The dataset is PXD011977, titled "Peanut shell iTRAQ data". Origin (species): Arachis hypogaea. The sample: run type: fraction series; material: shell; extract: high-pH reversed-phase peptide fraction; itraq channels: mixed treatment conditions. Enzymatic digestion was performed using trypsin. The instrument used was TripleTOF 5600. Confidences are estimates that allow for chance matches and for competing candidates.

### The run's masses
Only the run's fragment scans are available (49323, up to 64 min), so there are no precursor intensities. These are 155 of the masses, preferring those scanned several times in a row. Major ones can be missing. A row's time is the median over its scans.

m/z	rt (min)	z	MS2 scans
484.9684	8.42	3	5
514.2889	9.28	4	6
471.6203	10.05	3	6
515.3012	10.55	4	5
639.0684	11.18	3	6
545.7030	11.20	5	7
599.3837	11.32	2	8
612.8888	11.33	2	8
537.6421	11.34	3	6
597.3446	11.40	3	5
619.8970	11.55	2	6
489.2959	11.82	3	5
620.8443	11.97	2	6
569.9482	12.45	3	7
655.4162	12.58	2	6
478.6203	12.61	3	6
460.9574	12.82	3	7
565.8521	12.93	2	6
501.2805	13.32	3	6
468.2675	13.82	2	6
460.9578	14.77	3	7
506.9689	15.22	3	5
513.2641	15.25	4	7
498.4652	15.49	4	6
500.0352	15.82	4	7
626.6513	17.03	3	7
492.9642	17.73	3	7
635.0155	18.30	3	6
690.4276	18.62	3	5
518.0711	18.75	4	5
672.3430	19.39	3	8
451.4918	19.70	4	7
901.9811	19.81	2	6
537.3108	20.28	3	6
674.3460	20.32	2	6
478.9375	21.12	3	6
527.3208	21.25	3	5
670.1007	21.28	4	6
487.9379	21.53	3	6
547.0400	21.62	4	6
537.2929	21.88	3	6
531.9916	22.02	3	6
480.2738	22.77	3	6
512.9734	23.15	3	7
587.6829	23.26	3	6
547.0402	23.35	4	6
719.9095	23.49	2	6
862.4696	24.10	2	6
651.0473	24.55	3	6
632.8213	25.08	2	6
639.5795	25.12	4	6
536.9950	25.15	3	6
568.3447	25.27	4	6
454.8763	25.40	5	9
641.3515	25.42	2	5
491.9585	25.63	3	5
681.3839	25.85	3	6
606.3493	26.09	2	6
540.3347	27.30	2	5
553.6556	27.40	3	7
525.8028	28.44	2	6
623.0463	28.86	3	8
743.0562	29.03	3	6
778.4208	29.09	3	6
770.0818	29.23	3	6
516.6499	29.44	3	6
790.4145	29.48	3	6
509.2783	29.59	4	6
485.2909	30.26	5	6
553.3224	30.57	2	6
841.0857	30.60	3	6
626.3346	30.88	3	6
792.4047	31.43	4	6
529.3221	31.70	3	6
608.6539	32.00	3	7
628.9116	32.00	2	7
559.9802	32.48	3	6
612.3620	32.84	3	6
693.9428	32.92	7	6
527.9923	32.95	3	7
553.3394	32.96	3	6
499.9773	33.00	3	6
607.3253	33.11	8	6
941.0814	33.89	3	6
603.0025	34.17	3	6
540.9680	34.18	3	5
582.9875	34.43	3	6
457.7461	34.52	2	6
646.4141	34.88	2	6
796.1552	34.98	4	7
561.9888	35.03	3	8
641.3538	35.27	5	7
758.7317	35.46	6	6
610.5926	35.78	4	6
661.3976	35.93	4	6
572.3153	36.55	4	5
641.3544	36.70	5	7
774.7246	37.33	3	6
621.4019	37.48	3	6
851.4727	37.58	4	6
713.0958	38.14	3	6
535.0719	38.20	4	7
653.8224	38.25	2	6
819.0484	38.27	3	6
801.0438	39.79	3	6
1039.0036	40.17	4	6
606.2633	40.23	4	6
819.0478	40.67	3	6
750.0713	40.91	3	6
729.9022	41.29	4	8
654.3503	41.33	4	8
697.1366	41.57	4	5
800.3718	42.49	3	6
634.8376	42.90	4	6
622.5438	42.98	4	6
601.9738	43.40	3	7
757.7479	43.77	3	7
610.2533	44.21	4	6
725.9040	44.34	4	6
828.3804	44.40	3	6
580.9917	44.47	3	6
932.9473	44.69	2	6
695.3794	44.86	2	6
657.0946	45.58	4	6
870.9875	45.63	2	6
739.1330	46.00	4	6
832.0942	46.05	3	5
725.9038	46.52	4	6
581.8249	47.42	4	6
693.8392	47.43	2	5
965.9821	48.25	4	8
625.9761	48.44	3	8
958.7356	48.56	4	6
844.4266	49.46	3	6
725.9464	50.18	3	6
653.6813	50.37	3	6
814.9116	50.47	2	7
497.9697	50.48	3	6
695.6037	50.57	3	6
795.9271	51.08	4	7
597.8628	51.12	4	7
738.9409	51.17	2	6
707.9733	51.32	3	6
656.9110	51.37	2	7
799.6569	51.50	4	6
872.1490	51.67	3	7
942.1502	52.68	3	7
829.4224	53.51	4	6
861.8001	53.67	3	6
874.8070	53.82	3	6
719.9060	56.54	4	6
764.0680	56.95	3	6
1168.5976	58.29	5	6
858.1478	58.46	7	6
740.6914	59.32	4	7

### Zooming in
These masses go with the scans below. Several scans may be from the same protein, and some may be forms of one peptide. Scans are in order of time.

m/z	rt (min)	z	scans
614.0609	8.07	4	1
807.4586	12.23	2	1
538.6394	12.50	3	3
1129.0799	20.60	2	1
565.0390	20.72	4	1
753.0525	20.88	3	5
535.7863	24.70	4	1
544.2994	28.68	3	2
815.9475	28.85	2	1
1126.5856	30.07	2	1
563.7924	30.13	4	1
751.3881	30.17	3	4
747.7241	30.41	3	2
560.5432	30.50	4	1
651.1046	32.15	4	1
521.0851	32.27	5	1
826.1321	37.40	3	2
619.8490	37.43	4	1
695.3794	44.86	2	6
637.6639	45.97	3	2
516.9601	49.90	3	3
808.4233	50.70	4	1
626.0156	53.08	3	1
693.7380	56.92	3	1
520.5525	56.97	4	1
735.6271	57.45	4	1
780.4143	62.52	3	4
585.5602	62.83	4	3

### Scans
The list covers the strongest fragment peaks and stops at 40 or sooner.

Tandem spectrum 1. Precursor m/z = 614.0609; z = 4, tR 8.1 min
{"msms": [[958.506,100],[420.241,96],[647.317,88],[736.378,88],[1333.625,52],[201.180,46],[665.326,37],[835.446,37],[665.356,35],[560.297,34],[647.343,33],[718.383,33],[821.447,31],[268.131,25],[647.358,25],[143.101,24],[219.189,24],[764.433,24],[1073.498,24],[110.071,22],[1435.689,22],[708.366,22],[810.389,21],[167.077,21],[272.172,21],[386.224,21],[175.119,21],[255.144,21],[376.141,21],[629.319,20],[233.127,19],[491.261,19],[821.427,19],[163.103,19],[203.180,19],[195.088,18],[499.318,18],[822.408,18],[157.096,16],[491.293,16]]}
Leading candidate: [iTRAQ8plex]-DASSAVPSTPYDHGAGHINPR - 90%
Source protein: Subtilisin-like protease SBT1.3 (Ahy_B09g100183, A0A444XX17)
Labelled peaks: 110.07 [H immonium] | 175.12 [y1+] | 195.09 [internal-HG] | 255.14 [y2-NH3+] | 272.17 [y2+] | 420.24 [b1+] | 560.30 [b3-H2O+] | 736.38 [b5+] | 821.45 [y8+] | 835.45 [b6+] | 958.51 [y9+] | 1333.63 [y12+]

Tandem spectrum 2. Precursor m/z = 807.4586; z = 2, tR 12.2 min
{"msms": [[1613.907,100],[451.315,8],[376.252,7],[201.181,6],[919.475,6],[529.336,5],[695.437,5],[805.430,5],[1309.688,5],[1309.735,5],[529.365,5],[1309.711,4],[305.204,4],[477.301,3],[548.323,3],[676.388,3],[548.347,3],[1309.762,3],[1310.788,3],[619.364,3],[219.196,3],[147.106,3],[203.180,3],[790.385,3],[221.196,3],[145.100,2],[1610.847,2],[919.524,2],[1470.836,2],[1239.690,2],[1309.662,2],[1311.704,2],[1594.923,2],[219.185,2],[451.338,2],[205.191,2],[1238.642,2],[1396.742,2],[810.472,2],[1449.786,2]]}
Leading candidate: [iTRAQ8plex]-ATAAGENPFK[iTRAQ8plex] - 99%
Source protein: a variant or close relative of Aconitate hydratase (Ahy_A03g015651, A0A445E1C3)
Labelled peaks: 376.25 [b1+] | 451.32 [y1+] | 477.30 [b2+] | 548.32 [b3+] | 619.36 [b4+] | 676.39 [b5+] | 695.44 [y3+] | 805.43 [b6+] | 919.48 [b7+] | 1613.91 [p+]

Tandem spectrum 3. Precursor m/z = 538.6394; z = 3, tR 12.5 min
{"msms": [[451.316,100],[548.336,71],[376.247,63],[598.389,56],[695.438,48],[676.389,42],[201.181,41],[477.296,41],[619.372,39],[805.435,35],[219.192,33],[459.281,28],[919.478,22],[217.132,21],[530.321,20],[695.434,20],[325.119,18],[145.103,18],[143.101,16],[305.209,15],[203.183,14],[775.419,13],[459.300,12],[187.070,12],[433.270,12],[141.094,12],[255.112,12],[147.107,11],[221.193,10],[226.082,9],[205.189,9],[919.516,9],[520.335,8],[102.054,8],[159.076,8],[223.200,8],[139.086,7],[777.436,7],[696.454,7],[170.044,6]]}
The same neutral mass as scan 2, at another charge and at about the same time. The peaks in common include scan 2's b2+, b3+, b4+, b5+, b6+, b7+, y1+ and y3+.
Leading candidate: [iTRAQ8plex]-ATAAGENPFK[iTRAQ8plex] - 99%
Source protein: a variant or close relative of Aconitate hydratase (Ahy_A03g015651, A0A445E1C3)
Labelled peaks: 102.05 [E immonium] | 159.08 [internal-GE-CO] | 187.07 [internal-GE] | 376.25 [b1+] | 451.32 [y1+] | 459.28 [b2-H2O+] | 477.30 [b2+] | 520.34 [a3+] | 530.32 [b3-H2O+] | 548.34 [b3+] | 598.39 [y2+] | 619.37 [b4+] | 676.39 [b5+] | 695.44 [y3+] | 777.44 [a6+] | 805.44 [b6+] | 919.48 [b7+]

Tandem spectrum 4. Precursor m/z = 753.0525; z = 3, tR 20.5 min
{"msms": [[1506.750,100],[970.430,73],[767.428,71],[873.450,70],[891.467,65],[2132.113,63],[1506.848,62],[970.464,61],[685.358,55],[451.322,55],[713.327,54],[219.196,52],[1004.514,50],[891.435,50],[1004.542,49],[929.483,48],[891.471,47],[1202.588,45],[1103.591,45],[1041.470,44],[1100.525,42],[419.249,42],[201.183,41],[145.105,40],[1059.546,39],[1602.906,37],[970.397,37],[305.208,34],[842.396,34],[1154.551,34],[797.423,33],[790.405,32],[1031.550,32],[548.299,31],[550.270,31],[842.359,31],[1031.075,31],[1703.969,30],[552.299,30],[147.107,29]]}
Leading candidate: [iTRAQ8plex]-NAGQDTIVLAGAEYGSGSSR - 90%
Source protein: Aconitate hydratase (Ahy_A03g015651, A0A445E1C3)
Labelled peaks: 419.25 [b1+] | 550.27 [y6+] | 713.33 [y7+] | 790.41 [b5+] | 842.36 [y8+] | 873.45 [b6-H2O+] | 891.44 [b6+] | 970.43 [y10+] | 1004.54 [b7+] | 1041.47 [y11+] | 1103.59 [b8+] | 1154.55 [y12+]

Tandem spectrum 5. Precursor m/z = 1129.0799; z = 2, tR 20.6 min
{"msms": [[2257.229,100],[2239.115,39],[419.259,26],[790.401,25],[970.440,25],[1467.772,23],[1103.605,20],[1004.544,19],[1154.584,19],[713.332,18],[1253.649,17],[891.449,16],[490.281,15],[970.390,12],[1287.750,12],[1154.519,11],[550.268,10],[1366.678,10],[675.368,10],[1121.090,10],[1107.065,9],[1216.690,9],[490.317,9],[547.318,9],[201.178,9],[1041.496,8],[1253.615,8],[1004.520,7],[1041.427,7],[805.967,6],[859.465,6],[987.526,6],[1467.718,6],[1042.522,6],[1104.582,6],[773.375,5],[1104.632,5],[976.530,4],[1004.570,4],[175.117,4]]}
Same neutral mass as scan 4, at another charge and at about the same time. Shared peaks include that scan's b1+, b5+, b6+, b7+, b8+, y6+, y7+ and y10+.
Leading candidate: [iTRAQ8plex]-NAGQDTIVLAGAEYGSGSSR - 99%
Source protein: Aconitate hydratase (Ahy_A03g015651, A0A445E1C3)
Labelled peaks: 175.12 [y1+] | 419.26 [b1+] | 547.32 [b3+] | 550.27 [y6+] | 675.37 [b4+] | 713.33 [y7+] | 773.38 [b5-NH3+] | 790.40 [b5+] | 891.45 [b6+] | 970.44 [y10+] | 1004.52 [b7+] | 1103.61 [b8+] | 1216.69 [b9+] | 1253.62 [y13+] | 1366.68 [y14+] | 1467.72 [y15+]

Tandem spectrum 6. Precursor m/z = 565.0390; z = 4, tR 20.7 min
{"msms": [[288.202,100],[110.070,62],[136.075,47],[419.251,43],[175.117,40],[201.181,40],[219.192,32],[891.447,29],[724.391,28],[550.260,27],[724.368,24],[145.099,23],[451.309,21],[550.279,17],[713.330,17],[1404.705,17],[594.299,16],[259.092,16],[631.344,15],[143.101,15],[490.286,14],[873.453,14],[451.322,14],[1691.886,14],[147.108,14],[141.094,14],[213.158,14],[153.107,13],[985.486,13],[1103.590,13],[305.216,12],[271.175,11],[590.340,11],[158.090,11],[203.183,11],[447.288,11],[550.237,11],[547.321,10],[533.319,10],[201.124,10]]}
Same neutral mass as scan 4, at another charge and at about the same time. The peaks in common include that scan's b1+, b6+, b8+, y6+ and y7+.
Leading candidate: [iTRAQ8plex]-NAGQDTIVLAGAEYGSGSSR - 90%
Source protein: Aconitate hydratase (Ahy_A03g015651, A0A445E1C3)
Labelled peaks: 136.08 [Y immonium] | 158.09 [y1-NH3+] | 175.12 [y1+] | 419.25 [b1+] | 490.29 [b2+] | 547.32 [b3+] | 550.26 [y6+] | 713.33 [y7+] | 873.45 [b6-H2O+] | 891.45 [b6+] | 1103.59 [b8+]

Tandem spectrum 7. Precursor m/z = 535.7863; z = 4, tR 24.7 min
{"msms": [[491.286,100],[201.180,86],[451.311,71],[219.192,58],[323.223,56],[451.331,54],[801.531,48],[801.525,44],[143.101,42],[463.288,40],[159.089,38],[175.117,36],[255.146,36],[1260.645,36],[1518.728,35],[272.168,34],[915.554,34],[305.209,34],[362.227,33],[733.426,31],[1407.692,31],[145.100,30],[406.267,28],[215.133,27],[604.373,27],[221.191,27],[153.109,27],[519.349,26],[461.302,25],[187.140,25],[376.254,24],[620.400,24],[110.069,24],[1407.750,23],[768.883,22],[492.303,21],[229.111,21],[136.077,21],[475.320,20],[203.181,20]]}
Leading candidate: [iTRAQ8plex]-WIEFDDDNPK[iTRAQ8plex]PR - 99%
Source protein: Ubiquitin carboxyl-terminal hydrolase (UCH6, M4T4B0)
Labelled peaks: 159.09 [W immonium] | 175.12 [y1+] | 255.15 [y2-NH3+] | 272.17 [y2+] | 305.21 [tag ion] | 463.29 [a1+] | 491.29 [b1+] | 604.37 [b2+] | 733.43 [b3+] | 768.88 [y10++] | 801.53 [y4+] | 915.55 [y5+] | 1260.65 [y8+] | 1407.69 [y9+] | 1518.73 [y10-H2O+]

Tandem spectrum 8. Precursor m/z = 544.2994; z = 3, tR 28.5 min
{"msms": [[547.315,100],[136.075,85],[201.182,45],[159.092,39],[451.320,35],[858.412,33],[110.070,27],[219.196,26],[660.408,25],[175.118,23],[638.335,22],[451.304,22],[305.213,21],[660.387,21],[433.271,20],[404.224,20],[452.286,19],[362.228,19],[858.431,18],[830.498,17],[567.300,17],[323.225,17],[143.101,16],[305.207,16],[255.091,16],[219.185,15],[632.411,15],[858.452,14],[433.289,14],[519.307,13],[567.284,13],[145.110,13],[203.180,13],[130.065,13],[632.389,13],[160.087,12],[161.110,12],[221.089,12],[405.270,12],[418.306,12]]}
Leading candidate: [iTRAQ8plex]-GANLLGYAYGTAR - 99%
Source protein: Subtilisin-like protease SBT1.3 (Ahy_B09g100183, A0A444XX17)
Labelled peaks: 136.08 [Y immonium] | 175.12 [y1+] | 221.09 [internal-GY] | 305.21 [tag ion] | 362.23 [b1+] | 404.22 [y4+] | 405.27 [a2+] | 433.27 [b2+] | 547.32 [b3+] | 567.28 [y5+] | 638.34 [y6+] | 660.41 [b4+] | 830.50 [b6+] | 858.41 [y8+]

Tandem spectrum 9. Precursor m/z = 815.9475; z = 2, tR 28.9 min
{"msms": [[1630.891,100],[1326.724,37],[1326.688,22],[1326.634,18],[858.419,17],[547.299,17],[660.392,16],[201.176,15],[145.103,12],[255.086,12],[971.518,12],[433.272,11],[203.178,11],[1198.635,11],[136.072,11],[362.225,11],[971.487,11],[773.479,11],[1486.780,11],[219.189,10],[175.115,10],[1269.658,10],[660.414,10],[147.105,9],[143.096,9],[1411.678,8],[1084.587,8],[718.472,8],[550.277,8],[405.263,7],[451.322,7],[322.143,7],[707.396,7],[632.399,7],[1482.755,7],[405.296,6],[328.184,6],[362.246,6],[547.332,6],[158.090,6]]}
Leading candidate: [iTRAQ8plex]-GANLLGYAYGTAR - 90%
Source protein: Subtilisin-like protease SBT1.3 (Ahy_B09g100183, A0A444XX17)
Labelled peaks: 158.09 [y1-NH3+] | 433.27 [b2+] | 632.40 [a4+] | 660.39 [b4+] | 773.48 [b5+] | 858.42 [y8+] | 971.49 [y9+] | 1084.59 [y10+] | 1198.64 [y11+] | 1269.66 [y12+] | 1630.89 [p+]

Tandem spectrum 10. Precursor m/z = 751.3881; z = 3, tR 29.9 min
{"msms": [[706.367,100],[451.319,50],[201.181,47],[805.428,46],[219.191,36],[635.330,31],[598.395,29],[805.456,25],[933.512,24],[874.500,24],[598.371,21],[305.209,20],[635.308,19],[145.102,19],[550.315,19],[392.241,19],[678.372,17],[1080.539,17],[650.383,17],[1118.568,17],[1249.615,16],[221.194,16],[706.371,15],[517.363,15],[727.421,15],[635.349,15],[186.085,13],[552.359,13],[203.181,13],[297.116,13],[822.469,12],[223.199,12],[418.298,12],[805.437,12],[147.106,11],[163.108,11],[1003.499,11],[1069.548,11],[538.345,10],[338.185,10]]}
Leading candidate: [iTRAQ8plex]-SENAVQANMEFEFK[iTRAQ8plex] - 99%
Source protein: a variant or close relative of Aconitate hydratase (Ahy_A03g015651, A0A445E1C3)
Labelled peaks: 392.24 [b1+] | 451.32 [y1+] | 598.40 [y2+] | 635.33 [b3+] | 678.37 [a4+] | 706.37 [b4+] | 727.42 [y3+] | 805.44 [b5+] | 874.50 [y4+] | 933.51 [b6+] | 1118.57 [b8+] | 1249.62 [b9+]

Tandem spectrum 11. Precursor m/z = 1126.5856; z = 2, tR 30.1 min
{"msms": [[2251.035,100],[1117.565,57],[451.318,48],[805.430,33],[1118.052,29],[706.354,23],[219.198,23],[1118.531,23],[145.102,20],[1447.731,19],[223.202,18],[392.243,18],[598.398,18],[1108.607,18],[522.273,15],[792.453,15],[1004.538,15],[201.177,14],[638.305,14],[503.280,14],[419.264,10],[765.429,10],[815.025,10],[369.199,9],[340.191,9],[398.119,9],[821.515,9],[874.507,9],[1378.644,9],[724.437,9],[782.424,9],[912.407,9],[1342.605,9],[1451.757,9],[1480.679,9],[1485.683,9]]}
The same neutral mass as scan 10, in a different charge state and at about the same time. Recurring here: scan 10's b1+, b4+, b5+, y1+, y2+ and y4+.
Leading candidate: [iTRAQ8plex]-SENAVQANMEFEFK[iTRAQ8plex] - 99%
Source protein: a variant or close relative of Aconitate hydratase (Ahy_A03g015651, A0A445E1C3)
Labelled peaks: 392.24 [b1+] | 451.32 [y1+] | 503.28 [b2-H2O+] | 598.40 [y2+] | 706.35 [b4+] | 805.43 [b5+] | 874.51 [y4+] | 1004.54 [b7+] | 1117.57 [p-H2O++] | 1118.05 [p-NH3++] | 1378.64 [b10+] | 1447.73 [y9+]

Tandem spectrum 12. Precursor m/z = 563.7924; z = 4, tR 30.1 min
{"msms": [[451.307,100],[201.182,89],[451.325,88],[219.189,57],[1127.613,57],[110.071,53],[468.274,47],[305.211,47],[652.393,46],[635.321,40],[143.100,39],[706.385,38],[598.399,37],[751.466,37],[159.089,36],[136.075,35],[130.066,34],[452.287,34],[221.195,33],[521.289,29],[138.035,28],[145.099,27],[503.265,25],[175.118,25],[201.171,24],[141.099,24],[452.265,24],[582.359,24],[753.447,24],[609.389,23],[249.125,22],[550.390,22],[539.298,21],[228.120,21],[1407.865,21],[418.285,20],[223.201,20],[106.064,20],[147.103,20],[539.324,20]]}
Leading candidate: [iTRAQ8plex]-SENAVQANMEFEFK[iTRAQ8plex] - 55%
Source protein: a variant or close relative of Aconitate hydratase (Ahy_A03g015651, A0A445E1C3), if the peptide is right
Labelled peaks: 305.21 [tag ion] | 451.33 [y1+] | 521.29 [b2+] | 635.32 [b3+]

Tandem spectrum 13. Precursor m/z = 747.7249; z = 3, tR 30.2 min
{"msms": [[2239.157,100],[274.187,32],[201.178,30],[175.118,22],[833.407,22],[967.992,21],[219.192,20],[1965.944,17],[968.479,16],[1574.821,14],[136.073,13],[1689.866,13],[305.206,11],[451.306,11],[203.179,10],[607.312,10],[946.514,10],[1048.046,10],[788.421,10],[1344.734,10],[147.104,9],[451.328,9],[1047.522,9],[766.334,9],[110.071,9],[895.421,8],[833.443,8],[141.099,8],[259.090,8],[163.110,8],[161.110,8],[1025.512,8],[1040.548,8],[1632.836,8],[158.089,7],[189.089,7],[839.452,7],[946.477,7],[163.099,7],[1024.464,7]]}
Leading candidate: [iTRAQ8plex]-GTSDTEELRLPEGFEVR as its M+2 isotope - 99%
Source protein: Glycosyltransferase (Ahy_B03g062857, A0A444ZVQ8)
Labelled peaks: 175.12 [y1+] | 274.19 [y2+] | 607.31 [y5+] | 833.41 [y7+] | 895.42 [b6+] | 946.51 [y8+] | 1024.46 [b7+] | 1344.73 [y11+] | 1574.82 [y13+] | 1632.84 [b12+] | 1689.87 [b13+] | 1965.94 [b15+]

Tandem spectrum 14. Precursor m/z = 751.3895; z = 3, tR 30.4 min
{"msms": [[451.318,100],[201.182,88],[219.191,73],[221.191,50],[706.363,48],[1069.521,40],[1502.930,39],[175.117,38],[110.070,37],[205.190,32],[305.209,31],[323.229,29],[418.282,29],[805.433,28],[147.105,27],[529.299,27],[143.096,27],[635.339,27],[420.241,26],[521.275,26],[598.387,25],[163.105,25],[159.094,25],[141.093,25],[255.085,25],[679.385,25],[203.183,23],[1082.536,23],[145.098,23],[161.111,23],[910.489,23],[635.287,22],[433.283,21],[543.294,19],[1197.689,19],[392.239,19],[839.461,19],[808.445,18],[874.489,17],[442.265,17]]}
Same precursor as scan 10. Recurring here: that scan's b1+, b3+, b4+, b5+, y1+, y2+ and y4+.
Leading candidate: [iTRAQ8plex]-SENAVQANMEFEFK[iTRAQ8plex] - 99%
Source protein: a variant or close relative of Aconitate hydratase (Ahy_A03g015651, A0A445E1C3)
Labelled peaks: 392.24 [b1+] | 451.32 [y1+] | 598.39 [y2+] | 635.34 [b3+] | 706.36 [b4+] | 805.43 [b5+] | 874.49 [y4+]

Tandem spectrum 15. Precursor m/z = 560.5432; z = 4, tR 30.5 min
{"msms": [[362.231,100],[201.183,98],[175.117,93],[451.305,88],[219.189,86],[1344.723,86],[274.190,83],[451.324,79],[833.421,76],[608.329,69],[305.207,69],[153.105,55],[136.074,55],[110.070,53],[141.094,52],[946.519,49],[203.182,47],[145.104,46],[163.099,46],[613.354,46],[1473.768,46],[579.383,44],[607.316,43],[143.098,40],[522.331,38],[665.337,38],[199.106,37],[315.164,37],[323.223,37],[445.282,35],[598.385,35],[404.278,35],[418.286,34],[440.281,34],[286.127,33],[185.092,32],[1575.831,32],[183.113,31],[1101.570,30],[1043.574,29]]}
Leading candidate: [iTRAQ8plex]-GTSDTEELRLPEGFEVR - 99%
Source protein: Glycosyltransferase (Ahy_B03g062857, A0A444ZVQ8)
Labelled peaks: 175.12 [y1+] | 274.19 [y2+] | 362.23 [b1+] | 607.32 [y5+] | 665.34 [b4+] | 833.42 [y7+] | 1344.72 [y11+] | 1473.77 [y12+]

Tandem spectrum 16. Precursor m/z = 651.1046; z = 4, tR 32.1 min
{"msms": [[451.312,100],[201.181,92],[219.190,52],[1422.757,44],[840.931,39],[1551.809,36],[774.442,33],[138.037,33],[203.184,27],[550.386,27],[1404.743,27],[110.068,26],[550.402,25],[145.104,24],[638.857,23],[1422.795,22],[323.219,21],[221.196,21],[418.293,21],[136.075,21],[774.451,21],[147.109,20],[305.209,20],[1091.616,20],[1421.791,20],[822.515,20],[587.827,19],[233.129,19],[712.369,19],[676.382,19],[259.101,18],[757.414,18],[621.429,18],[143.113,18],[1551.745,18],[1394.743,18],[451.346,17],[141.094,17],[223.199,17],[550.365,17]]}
Leading candidate: [iTRAQ8plex]-TRPDIFGTTEEEVSNAVK[iTRAQ8plex] - 99%
Source protein: Splicing factor 3A subunit 1 (Ahy_A09g042150, A0A445BEY0)
Labelled peaks: 451.31 [y1+] | 550.39 [y2+] | 587.83 [b8-H2O++] | 621.43 [y3+] | 638.86 [b9-NH3++] | 757.41 [b4-NH3+] | 774.44 [b4+] | 822.52 [y5+] | 840.93 [b12++] | 1091.62 [b7+] | 1404.74 [b10-H2O+] | 1422.76 [b10+] | 1551.81 [b11+]

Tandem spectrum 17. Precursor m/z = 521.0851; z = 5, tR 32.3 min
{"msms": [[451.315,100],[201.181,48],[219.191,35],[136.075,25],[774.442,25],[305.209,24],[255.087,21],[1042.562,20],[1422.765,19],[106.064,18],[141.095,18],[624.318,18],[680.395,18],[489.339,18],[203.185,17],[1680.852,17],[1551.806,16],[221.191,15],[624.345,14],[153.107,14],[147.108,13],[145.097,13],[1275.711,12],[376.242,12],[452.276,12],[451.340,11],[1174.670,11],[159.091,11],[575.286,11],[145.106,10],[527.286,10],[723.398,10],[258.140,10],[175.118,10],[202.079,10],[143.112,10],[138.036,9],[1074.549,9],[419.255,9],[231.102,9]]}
The same neutral mass as scan 16, in a different charge state and at about the same time. Shared peaks include that scan's b4+, b10+, b11+ and y1+.
Leading candidate: [iTRAQ8plex]-TRPDIFGTTEEEVSNAVK[iTRAQ8plex] - 90%
Source protein: Splicing factor 3A subunit 1 (Ahy_A09g042150, A0A445BEY0)
Labelled peaks: 451.32 [y1+] | 774.44 [b4+] | 1174.67 [b8-H2O+] | 1275.71 [b9-H2O+] | 1422.77 [b10+] | 1551.81 [b11+] | 1680.85 [b12+]

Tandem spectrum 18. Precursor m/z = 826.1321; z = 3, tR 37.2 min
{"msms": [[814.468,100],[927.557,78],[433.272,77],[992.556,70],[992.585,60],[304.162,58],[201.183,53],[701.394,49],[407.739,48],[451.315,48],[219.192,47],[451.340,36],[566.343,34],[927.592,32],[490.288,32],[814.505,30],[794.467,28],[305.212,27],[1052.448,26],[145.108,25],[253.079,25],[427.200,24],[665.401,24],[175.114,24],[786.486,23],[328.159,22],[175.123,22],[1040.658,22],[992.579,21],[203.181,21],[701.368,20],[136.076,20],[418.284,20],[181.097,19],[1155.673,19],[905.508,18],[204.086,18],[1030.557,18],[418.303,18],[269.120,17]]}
Leading candidate: [iTRAQ8plex]-QGPNILLDDTLPTEVDK[iTRAQ8plex] - 99%
Source protein: SNU114 homolog (Ahy_A01g001309, A0A445EN56)
Labelled peaks: 305.21 [tag ion] | 433.27 [b1+] | 451.32 [y1+] | 490.29 [b2+] | 566.34 [y2+] | 665.40 [y3+] | 701.39 [b4+] | 794.47 [y4+] | 814.47 [b5+] | 927.56 [b6+] | 992.56 [y6+] | 1040.66 [b7+] | 1155.67 [b8+]

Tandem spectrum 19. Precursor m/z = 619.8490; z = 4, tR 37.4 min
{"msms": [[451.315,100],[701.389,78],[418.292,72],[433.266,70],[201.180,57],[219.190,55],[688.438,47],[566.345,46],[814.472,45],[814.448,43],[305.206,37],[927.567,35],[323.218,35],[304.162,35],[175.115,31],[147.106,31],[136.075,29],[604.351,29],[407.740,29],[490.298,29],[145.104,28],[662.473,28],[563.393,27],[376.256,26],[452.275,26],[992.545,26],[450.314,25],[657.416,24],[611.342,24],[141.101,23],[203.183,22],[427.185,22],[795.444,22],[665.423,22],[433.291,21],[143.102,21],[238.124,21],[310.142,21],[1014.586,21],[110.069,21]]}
The same neutral mass as scan 18, in a different charge state and at about the same time. The peaks in common include that scan's b1+, b2+, b4+, b5+, b6+, y1+, y2+ and y6+.
Leading candidate: [iTRAQ8plex]-QGPNILLDDTLPTEVDK[iTRAQ8plex] - 99%
Source protein: SNU114 homolog (Ahy_A01g001309, A0A445EN56)
Labelled peaks: 433.27 [b1+] | 451.32 [y1+] | 490.30 [b2+] | 566.35 [y2+] | 665.42 [y3+] | 701.39 [b4+] | 814.47 [b5+] | 927.57 [b6+] | 992.55 [y6+]

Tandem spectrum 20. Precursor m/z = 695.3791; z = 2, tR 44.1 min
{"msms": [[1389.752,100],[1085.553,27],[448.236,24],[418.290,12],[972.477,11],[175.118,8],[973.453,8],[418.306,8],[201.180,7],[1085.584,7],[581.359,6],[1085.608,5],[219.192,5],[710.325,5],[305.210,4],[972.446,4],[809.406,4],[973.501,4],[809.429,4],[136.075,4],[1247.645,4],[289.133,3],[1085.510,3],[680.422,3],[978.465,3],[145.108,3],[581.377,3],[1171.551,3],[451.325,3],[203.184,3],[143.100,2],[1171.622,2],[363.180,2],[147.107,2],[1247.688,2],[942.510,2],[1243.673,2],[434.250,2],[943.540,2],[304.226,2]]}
Leading candidate: [iTRAQ8plex]-LYVFDAAMR - 99%
Source protein: Aconitate hydratase (Ahy_A03g015651, A0A445E1C3)
Labelled peaks: 136.08 [Y immonium] | 175.12 [y1+] | 289.13 [y2-NH3+] | 305.21 [tag ion] | 418.29 [b1+] | 448.24 [y4+] | 581.36 [b2+] | 680.42 [b3+] | 710.33 [y6+] | 809.41 [y7+] | 942.51 [b5+] | 972.45 [y8+]

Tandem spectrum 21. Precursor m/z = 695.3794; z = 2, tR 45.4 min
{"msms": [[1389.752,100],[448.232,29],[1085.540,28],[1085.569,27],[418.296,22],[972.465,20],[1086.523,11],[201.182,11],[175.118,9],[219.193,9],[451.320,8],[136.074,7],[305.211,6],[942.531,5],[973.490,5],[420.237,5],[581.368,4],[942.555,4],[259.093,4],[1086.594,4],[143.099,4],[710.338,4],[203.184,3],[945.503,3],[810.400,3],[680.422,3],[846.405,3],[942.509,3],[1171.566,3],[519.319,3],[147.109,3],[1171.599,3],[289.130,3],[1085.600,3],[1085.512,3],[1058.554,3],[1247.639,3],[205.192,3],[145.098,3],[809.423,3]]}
The same precursor as scan 20. Recurring here: that scan's b1+, b2+, b3+, b5+, y1+, y4+, y6+ and y8+.
Leading candidate: [iTRAQ8plex]-LYVFDAAMR - 99%
Source protein: Aconitate hydratase (Ahy_A03g015651, A0A445E1C3)
Labelled peaks: 136.07 [Y immonium] | 175.12 [y1+] | 289.13 [y2-NH3+] | 305.21 [tag ion] | 418.30 [b1+] | 448.23 [y4+] | 581.37 [b2+] | 680.42 [b3+] | 710.34 [y6+] | 942.53 [b5+] | 972.47 [y8+] | 1389.75 [p+]

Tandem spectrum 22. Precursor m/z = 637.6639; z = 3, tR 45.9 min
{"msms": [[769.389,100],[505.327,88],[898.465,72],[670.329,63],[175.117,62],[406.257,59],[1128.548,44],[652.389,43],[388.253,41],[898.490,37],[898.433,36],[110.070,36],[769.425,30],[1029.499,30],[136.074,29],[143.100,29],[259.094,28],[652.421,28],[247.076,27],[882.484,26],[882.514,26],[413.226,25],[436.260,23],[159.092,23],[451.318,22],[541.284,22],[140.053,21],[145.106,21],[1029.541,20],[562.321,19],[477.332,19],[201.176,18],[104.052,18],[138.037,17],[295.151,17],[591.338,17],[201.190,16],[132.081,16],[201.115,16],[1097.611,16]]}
Leading candidate: [iTRAQ8plex]-TVFMDMLVEQTHR - 99%
Source protein: SNU114 homolog (Ahy_A01g001309, A0A445EN56)
Labelled peaks: 104.05 [M immonium] | 110.07 [H immonium] | 175.12 [y1+] | 247.08 [internal-MD] | 295.15 [y2-NH3+] | 406.26 [b1+] | 413.23 [y3+] | 477.33 [a2+] | 505.33 [b2+] | 541.28 [y4+] | 652.39 [b3+] | 670.33 [y5+] | 769.39 [y6+] | 882.48 [y7+] | 898.47 [b5+] | 1029.50 [b6+] | 1128.55 [y9+]

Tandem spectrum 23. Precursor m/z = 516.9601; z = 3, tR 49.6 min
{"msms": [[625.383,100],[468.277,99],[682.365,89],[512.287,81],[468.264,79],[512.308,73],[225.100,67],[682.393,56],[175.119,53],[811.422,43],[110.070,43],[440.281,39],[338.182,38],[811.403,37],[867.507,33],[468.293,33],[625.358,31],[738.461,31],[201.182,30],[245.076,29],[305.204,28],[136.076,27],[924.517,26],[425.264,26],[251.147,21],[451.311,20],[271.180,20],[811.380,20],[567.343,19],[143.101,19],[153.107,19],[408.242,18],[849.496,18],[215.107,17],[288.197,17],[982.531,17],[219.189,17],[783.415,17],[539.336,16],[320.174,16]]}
Leading candidate: [iTRAQ8plex]-YVDELLSHLR - 99%
Source protein: Glycosyltransferase (Ahy_B03g062857, A0A444ZVQ8)
Labelled peaks: 110.07 [H immonium] | 136.08 [Y immonium] | 175.12 [y1+] | 225.10 [internal-SH] | 245.08 [internal-DE] | 271.18 [y2-NH3+] | 320.17 [internal-LSH-H2O] | 338.18 [internal-LSH] | 408.24 [y3-NH3+] | 425.26 [y3+] | 440.28 [a1+] | 468.28 [b1+] | 512.29 [y4+] | 567.34 [b2+] | 625.38 [y5+] | 682.37 [b3+] | 738.46 [y6+] | 811.42 [b4+] | 849.50 [y7-H2O+] | 867.51 [y7+] | 982.53 [y8+]

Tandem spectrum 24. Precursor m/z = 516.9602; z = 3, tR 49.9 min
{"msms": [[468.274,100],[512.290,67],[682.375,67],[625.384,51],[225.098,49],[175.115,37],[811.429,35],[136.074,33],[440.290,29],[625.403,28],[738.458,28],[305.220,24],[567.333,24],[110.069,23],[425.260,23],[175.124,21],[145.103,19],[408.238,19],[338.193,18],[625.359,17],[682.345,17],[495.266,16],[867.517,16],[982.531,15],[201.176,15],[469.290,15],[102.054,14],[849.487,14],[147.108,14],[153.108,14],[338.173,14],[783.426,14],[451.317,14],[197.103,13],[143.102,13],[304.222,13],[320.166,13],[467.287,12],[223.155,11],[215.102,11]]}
The same precursor as scan 23 and at about the same time. Shared peaks include that scan's b3+, b4+, y3+, y4+, y5+, y6+, y7+ and y8+.
Leading candidate: [iTRAQ8plex]-YVDELLSHLR - 99%
Source protein: Glycosyltransferase (Ahy_B03g062857, A0A444ZVQ8)
Labelled peaks: 102.05 [E immonium] | 110.07 [H immonium] | 136.07 [Y immonium] | 197.10 [internal-SH-CO] | 215.10 [internal-VD] | 225.10 [internal-SH] | 408.24 [y3-NH3+] | 425.26 [y3+] | 468.27 [b1+] | 495.27 [y4-NH3+] | 512.29 [y4+] | 567.33 [b2+] | 625.38 [y5+] | 682.38 [b3+] | 738.46 [y6+] | 811.43 [b4+] | 849.49 [y7-H2O+] | 867.52 [y7+] | 982.53 [y8+]

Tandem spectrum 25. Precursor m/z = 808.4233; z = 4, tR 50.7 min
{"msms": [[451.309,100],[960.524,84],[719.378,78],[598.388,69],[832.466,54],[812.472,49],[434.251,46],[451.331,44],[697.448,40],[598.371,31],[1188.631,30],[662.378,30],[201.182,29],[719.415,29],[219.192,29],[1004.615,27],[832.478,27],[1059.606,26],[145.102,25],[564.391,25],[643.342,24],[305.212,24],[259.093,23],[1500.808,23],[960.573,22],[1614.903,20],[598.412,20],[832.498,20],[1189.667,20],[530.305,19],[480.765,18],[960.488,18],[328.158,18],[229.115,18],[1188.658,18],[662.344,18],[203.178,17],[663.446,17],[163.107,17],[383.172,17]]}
Leading candidate: [iTRAQ8plex]-ELDGIQVELQATDPTEM[Oxidation]DLDVFK[iTRAQ8plex] - 99%
Source protein: ADF-H domain-containing protein (Ahy_B03g061643, A0A444ZRA0)
Labelled peaks: 229.12 [internal-LD] | 305.21 [tag ion] | 434.25 [b1+] | 451.31 [y1+] | 598.39 [y2+] | 697.45 [y3+] | 719.38 [b4+] | 812.47 [y4+] | 832.47 [b5+] | 960.52 [b6+] | 1188.63 [b8+] | 1500.81 [b11+]

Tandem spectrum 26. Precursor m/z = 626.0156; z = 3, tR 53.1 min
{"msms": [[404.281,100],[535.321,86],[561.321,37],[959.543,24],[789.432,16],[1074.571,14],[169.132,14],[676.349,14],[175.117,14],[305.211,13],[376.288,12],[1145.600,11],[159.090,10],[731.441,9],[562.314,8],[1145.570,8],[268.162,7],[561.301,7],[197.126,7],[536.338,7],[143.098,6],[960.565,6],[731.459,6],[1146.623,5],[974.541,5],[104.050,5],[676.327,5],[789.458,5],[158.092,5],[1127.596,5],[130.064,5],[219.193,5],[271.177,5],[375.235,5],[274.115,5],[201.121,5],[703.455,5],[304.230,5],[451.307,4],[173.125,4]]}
Leading candidate: [iTRAQ8plex]-VMPVAN[Deamidated]GLLDWSLR - 99%
Source protein: Pterin-binding domain-containing protein (Ahy_A07g037254, A0A445CI71)
Labelled peaks: 158.09 [y1-NH3+] | 159.09 [W immonium] | 175.12 [y1+] | 271.18 [y2-NH3+] | 375.24 [y3+] | 376.29 [a1+] | 404.28 [b1+] | 535.32 [b2+] | 561.32 [y4+] | 676.35 [y5+] | 703.46 [a4+] | 731.44 [b4+] | 789.43 [y6+] | 959.54 [y8+] | 974.54 [b7+] | 1074.57 [y9+] | 1127.60 [y10-H2O+] | 1145.60 [y10+]

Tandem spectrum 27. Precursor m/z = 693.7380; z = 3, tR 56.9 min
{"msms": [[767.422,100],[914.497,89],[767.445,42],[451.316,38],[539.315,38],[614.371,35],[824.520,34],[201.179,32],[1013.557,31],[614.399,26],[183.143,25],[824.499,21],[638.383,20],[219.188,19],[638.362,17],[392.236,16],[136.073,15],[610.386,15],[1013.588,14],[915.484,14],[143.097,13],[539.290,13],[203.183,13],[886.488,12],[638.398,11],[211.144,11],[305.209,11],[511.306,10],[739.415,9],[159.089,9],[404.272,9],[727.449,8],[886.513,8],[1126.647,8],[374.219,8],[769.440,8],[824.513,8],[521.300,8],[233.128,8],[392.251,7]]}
Leading candidate: [iTRAQ8plex]-SFVEFVLEPLYK[iTRAQ8plex] - 99%
Source protein: SNU114 homolog (Ahy_A01g001309, A0A445EN56)
Labelled peaks: 136.07 [Y immonium] | 211.14 [internal-PL] | 392.25 [b1+] | 451.32 [y1+] | 521.30 [b2-H2O+] | 539.32 [b2+] | 610.39 [a3+] | 614.37 [y2+] | 638.38 [b3+] | 767.42 [b4+] | 824.52 [y4+] | 914.50 [b5+] | 1013.56 [b6+] | 1126.65 [b7+]

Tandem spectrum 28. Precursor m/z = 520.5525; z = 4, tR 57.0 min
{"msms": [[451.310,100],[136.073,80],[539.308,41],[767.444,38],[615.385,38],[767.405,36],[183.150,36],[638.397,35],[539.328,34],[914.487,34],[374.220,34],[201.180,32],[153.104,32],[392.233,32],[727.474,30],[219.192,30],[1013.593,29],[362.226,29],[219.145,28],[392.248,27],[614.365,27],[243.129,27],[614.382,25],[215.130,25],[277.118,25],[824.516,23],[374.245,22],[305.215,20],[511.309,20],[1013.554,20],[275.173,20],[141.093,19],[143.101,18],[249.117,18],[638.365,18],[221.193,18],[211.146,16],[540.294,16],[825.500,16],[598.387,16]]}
The same neutral mass as scan 27, at another charge and at about the same time. The peaks in common include that scan's b1+, b2+, b5+, b6+, y1+, y2+ and y4+.
Leading candidate: [iTRAQ8plex]-SFVEFVLEPLYK[iTRAQ8plex] - 99%
Source protein: SNU114 homolog (Ahy_A01g001309, A0A445EN56)
Labelled peaks: 136.07 [Y immonium] | 392.25 [b1+] | 451.31 [y1+] | 511.31 [a2+] | 539.31 [b2+] | 614.38 [y2+] | 727.47 [y3+] | 824.52 [y4+] | 914.49 [b5+] | 1013.55 [b6+]

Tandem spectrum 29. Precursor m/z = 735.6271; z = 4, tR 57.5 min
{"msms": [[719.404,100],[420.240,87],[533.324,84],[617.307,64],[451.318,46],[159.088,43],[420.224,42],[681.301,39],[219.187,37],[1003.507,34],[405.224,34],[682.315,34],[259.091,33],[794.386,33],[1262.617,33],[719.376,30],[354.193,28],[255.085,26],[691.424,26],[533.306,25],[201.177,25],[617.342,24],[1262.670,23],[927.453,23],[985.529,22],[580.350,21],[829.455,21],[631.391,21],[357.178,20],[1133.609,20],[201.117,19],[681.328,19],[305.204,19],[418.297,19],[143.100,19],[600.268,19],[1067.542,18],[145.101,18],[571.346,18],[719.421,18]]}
Leading candidate: [iTRAQ8plex]-DIWPSTEEIAQAVQSSVLPDM[Oxidation]FR - 90%
Source protein: Aconitate hydratase (Ahy_A03g015651, A0A445E1C3)
Labelled peaks: 405.22 [y3-CH4SO+] | 420.24 [b1+] | 533.32 [b2+] | 617.31 [y5-CH4SO+] | 681.30 [y5+] | 719.40 [b3+] | 794.39 [y6+] | 829.46 [y7-CH4SO+] | 1262.62 [b8+]

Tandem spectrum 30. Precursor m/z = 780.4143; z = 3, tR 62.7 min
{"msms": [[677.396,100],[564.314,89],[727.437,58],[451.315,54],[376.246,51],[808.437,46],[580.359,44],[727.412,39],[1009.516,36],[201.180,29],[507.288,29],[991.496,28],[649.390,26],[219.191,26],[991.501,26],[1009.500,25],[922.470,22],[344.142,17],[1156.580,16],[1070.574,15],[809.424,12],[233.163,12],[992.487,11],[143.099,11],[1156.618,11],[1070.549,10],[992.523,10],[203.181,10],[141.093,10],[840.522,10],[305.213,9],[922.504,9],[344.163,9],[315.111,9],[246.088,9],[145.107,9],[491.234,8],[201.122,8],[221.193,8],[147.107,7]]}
Leading candidate: [iTRAQ8plex]-AMGIMNSFIN[Deamidated]DIFEK[iTRAQ8plex] - 90%; or [iTRAQ8plex]-AMGIMNSFINDIFEK[iTRAQ8plex] as its M+1 isotope - 5%
A deamidated peptide is hard to tell from a heavier isotope of the unmodified one.
Source protein: Histone H2B (Ahy_A01g003225, A0A445ESG0)
Labelled peaks (best match): 305.21 [tag ion] | 376.25 [b1+] | 451.32 [y1+] | 507.29 [b2+] | 564.31 [b3+] | 580.36 [y2+] | 677.40 [b4+] | 727.44 [y3+] | 808.44 [b5+] | 840.52 [y4+] | 922.47 [b6+] | 991.50 [b7-H2O+] | 992.49 [b7-NH3+] | 1009.52 [b7+] | 1070.57 [y6+] | 1156.58 [b8+]

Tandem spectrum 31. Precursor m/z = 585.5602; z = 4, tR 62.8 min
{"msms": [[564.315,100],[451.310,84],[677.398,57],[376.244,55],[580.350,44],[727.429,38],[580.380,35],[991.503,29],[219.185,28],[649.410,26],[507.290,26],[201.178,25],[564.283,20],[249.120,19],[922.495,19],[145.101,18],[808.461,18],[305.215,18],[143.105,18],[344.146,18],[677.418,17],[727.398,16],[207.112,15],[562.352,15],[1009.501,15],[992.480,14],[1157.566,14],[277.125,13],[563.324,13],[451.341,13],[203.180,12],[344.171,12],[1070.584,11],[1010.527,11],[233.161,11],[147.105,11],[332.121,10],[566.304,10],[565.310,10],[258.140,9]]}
The same neutral mass as scan 30, in a different charge state and at about the same time. The peaks in common include that scan's b2+, b3+, b4+, b7+, y1+, y2+, y3+ and y6+.
Leading candidate: [iTRAQ8plex]-AMGIMNSFIN[Deamidated]DIFEK[iTRAQ8plex] - 80%; or [iTRAQ8plex]-AMGIMNSFINDIFEK[iTRAQ8plex] as its M+1 isotope - 10%
Source protein: Histone H2B (Ahy_A01g003225, A0A445ESG0)
Labelled peaks (best match): 305.22 [tag ion] | 344.15 [internal-IN[Deamidated]D] | 376.24 [b1+] | 451.31 [y1+] | 507.29 [b2+] | 562.35 [y2-H2O+] | 563.32 [y2-NH3+] | 564.32 [b3+] | 580.35 [y2+] | 677.40 [b4+] | 727.43 [y3+] | 922.50 [b6+] | 991.50 [b7-H2O+] | 992.48 [b7-NH3+] | 1009.50 [b7+] | 1070.58 [y6+]

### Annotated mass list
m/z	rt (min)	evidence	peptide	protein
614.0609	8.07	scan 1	[iTRAQ8plex]-DASSAVPSTPYDHGAGHINPR	Subtilisin-like protease SBT1.3 (A0A444XX17)
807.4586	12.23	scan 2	[iTRAQ8plex]-ATAAGENPFK[iTRAQ8plex]	a variant or close relative of Aconitate hydratase (A0A445E1C3)
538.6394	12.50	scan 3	[iTRAQ8plex]-ATAAGENPFK[iTRAQ8plex]	a variant or close relative of Aconitate hydratase (A0A445E1C3)
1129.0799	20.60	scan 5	[iTRAQ8plex]-NAGQDTIVLAGAEYGSGSSR	Aconitate hydratase (A0A445E1C3)
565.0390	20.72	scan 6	[iTRAQ8plex]-NAGQDTIVLAGAEYGSGSSR	Aconitate hydratase (A0A445E1C3)
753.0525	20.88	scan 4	[iTRAQ8plex]-NAGQDTIVLAGAEYGSGSSR	Aconitate hydratase (A0A445E1C3)
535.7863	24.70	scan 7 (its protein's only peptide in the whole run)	[iTRAQ8plex]-WIEFDDDNPK[iTRAQ8plex]PR	UCH6 (rests on one peptide)
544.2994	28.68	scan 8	[iTRAQ8plex]-GANLLGYAYGTAR	Subtilisin-like protease SBT1.3 (A0A444XX17)
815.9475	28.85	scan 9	[iTRAQ8plex]-GANLLGYAYGTAR	Subtilisin-like protease SBT1.3 (A0A444XX17)
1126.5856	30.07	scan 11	[iTRAQ8plex]-SENAVQANMEFEFK[iTRAQ8plex]	a variant or close relative of Aconitate hydratase (A0A445E1C3)
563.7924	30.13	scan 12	[iTRAQ8plex]-SENAVQANMEFEFK[iTRAQ8plex] (uncertain)	a variant or close relative of Aconitate hydratase (A0A445E1C3), if the peptide is right
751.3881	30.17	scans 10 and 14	[iTRAQ8plex]-SENAVQANMEFEFK[iTRAQ8plex]	a variant or close relative of Aconitate hydratase (A0A445E1C3)
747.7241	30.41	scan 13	[iTRAQ8plex]-GTSDTEELRLPEGFEVR as its M+2 isotope	Glycosyltransferase (A0A444ZVQ8)
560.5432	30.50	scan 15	[iTRAQ8plex]-GTSDTEELRLPEGFEVR	Glycosyltransferase (A0A444ZVQ8)
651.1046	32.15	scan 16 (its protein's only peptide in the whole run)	[iTRAQ8plex]-TRPDIFGTTEEEVSNAVK[iTRAQ8plex]	Splicing factor 3A subunit 1 (A0A445BEY0) (rests on one peptide)
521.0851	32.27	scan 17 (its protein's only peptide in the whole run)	[iTRAQ8plex]-TRPDIFGTTEEEVSNAVK[iTRAQ8plex]	Splicing factor 3A subunit 1 (A0A445BEY0) (rests on one peptide)
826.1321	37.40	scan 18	[iTRAQ8plex]-QGPNILLDDTLPTEVDK[iTRAQ8plex]	SNU114 homolog (A0A445EN56)
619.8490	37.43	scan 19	[iTRAQ8plex]-QGPNILLDDTLPTEVDK[iTRAQ8plex]	SNU114 homolog (A0A445EN56)
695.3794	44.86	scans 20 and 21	[iTRAQ8plex]-LYVFDAAMR	Aconitate hydratase (A0A445E1C3)
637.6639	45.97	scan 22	[iTRAQ8plex]-TVFMDMLVEQTHR	SNU114 homolog (A0A445EN56)
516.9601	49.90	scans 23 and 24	[iTRAQ8plex]-YVDELLSHLR	Glycosyltransferase (A0A444ZVQ8)
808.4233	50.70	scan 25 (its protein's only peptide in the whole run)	[iTRAQ8plex]-ELDGIQVELQATDPTEM[Oxidation]DLDVFK[iTRAQ8plex]	ADF-H domain-containing protein (A0A444ZRA0) (rests on one peptide)
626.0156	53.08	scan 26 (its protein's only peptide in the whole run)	[iTRAQ8plex]-VMPVAN[Deamidated]GLLDWSLR	Pterin-binding domain-containing protein (A0A445CI71) (rests on one peptide)
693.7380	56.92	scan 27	[iTRAQ8plex]-SFVEFVLEPLYK[iTRAQ8plex]	SNU114 homolog (A0A445EN56)
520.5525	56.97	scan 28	[iTRAQ8plex]-SFVEFVLEPLYK[iTRAQ8plex]	SNU114 homolog (A0A445EN56)
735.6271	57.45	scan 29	[iTRAQ8plex]-DIWPSTEEIAQAVQSSVLPDM[Oxidation]FR	Aconitate hydratase (A0A445E1C3)
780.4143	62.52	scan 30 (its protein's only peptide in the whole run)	[iTRAQ8plex]-AMGIMNSFIN[Deamidated]DIFEK[iTRAQ8plex]	Histone H2B (A0A445ESG0) (rests on one peptide)
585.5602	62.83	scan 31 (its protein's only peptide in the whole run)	[iTRAQ8plex]-AMGIMNSFIN[Deamidated]DIFEK[iTRAQ8plex] (modification uncertain)	Histone H2B (A0A445ESG0) (rests on one peptide)

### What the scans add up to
- Scans 1, 8 and 9: 2 peptides of Subtilisin-like protease SBT1.3 (Ahy_B09g100183, A0A444XX17). These scans cover residues 246-258 and 611-631 of its 785 residues.
- Scans 2, 3, 4, 5, 6, 10, 11, 14, 20, 21 and 29: 5 peptides of Aconitate hydratase (Ahy_A03g015651, A0A445E1C3) or of its close relatives. Scan 12 may belong here too.
- Scans 13, 15, 23 and 24: 2 peptides of Glycosyltransferase (Ahy_B03g062857, A0A444ZVQ8). These scans cover residues 319-335 and 455-464 of its 466 residues.
- Scans 18, 19, 22, 27 and 28: 3 peptides of SNU114 homolog (Ahy_A01g001309, A0A445EN56). These scans cover residues 162-174, 392-403 and 764-780 of its 997 residues.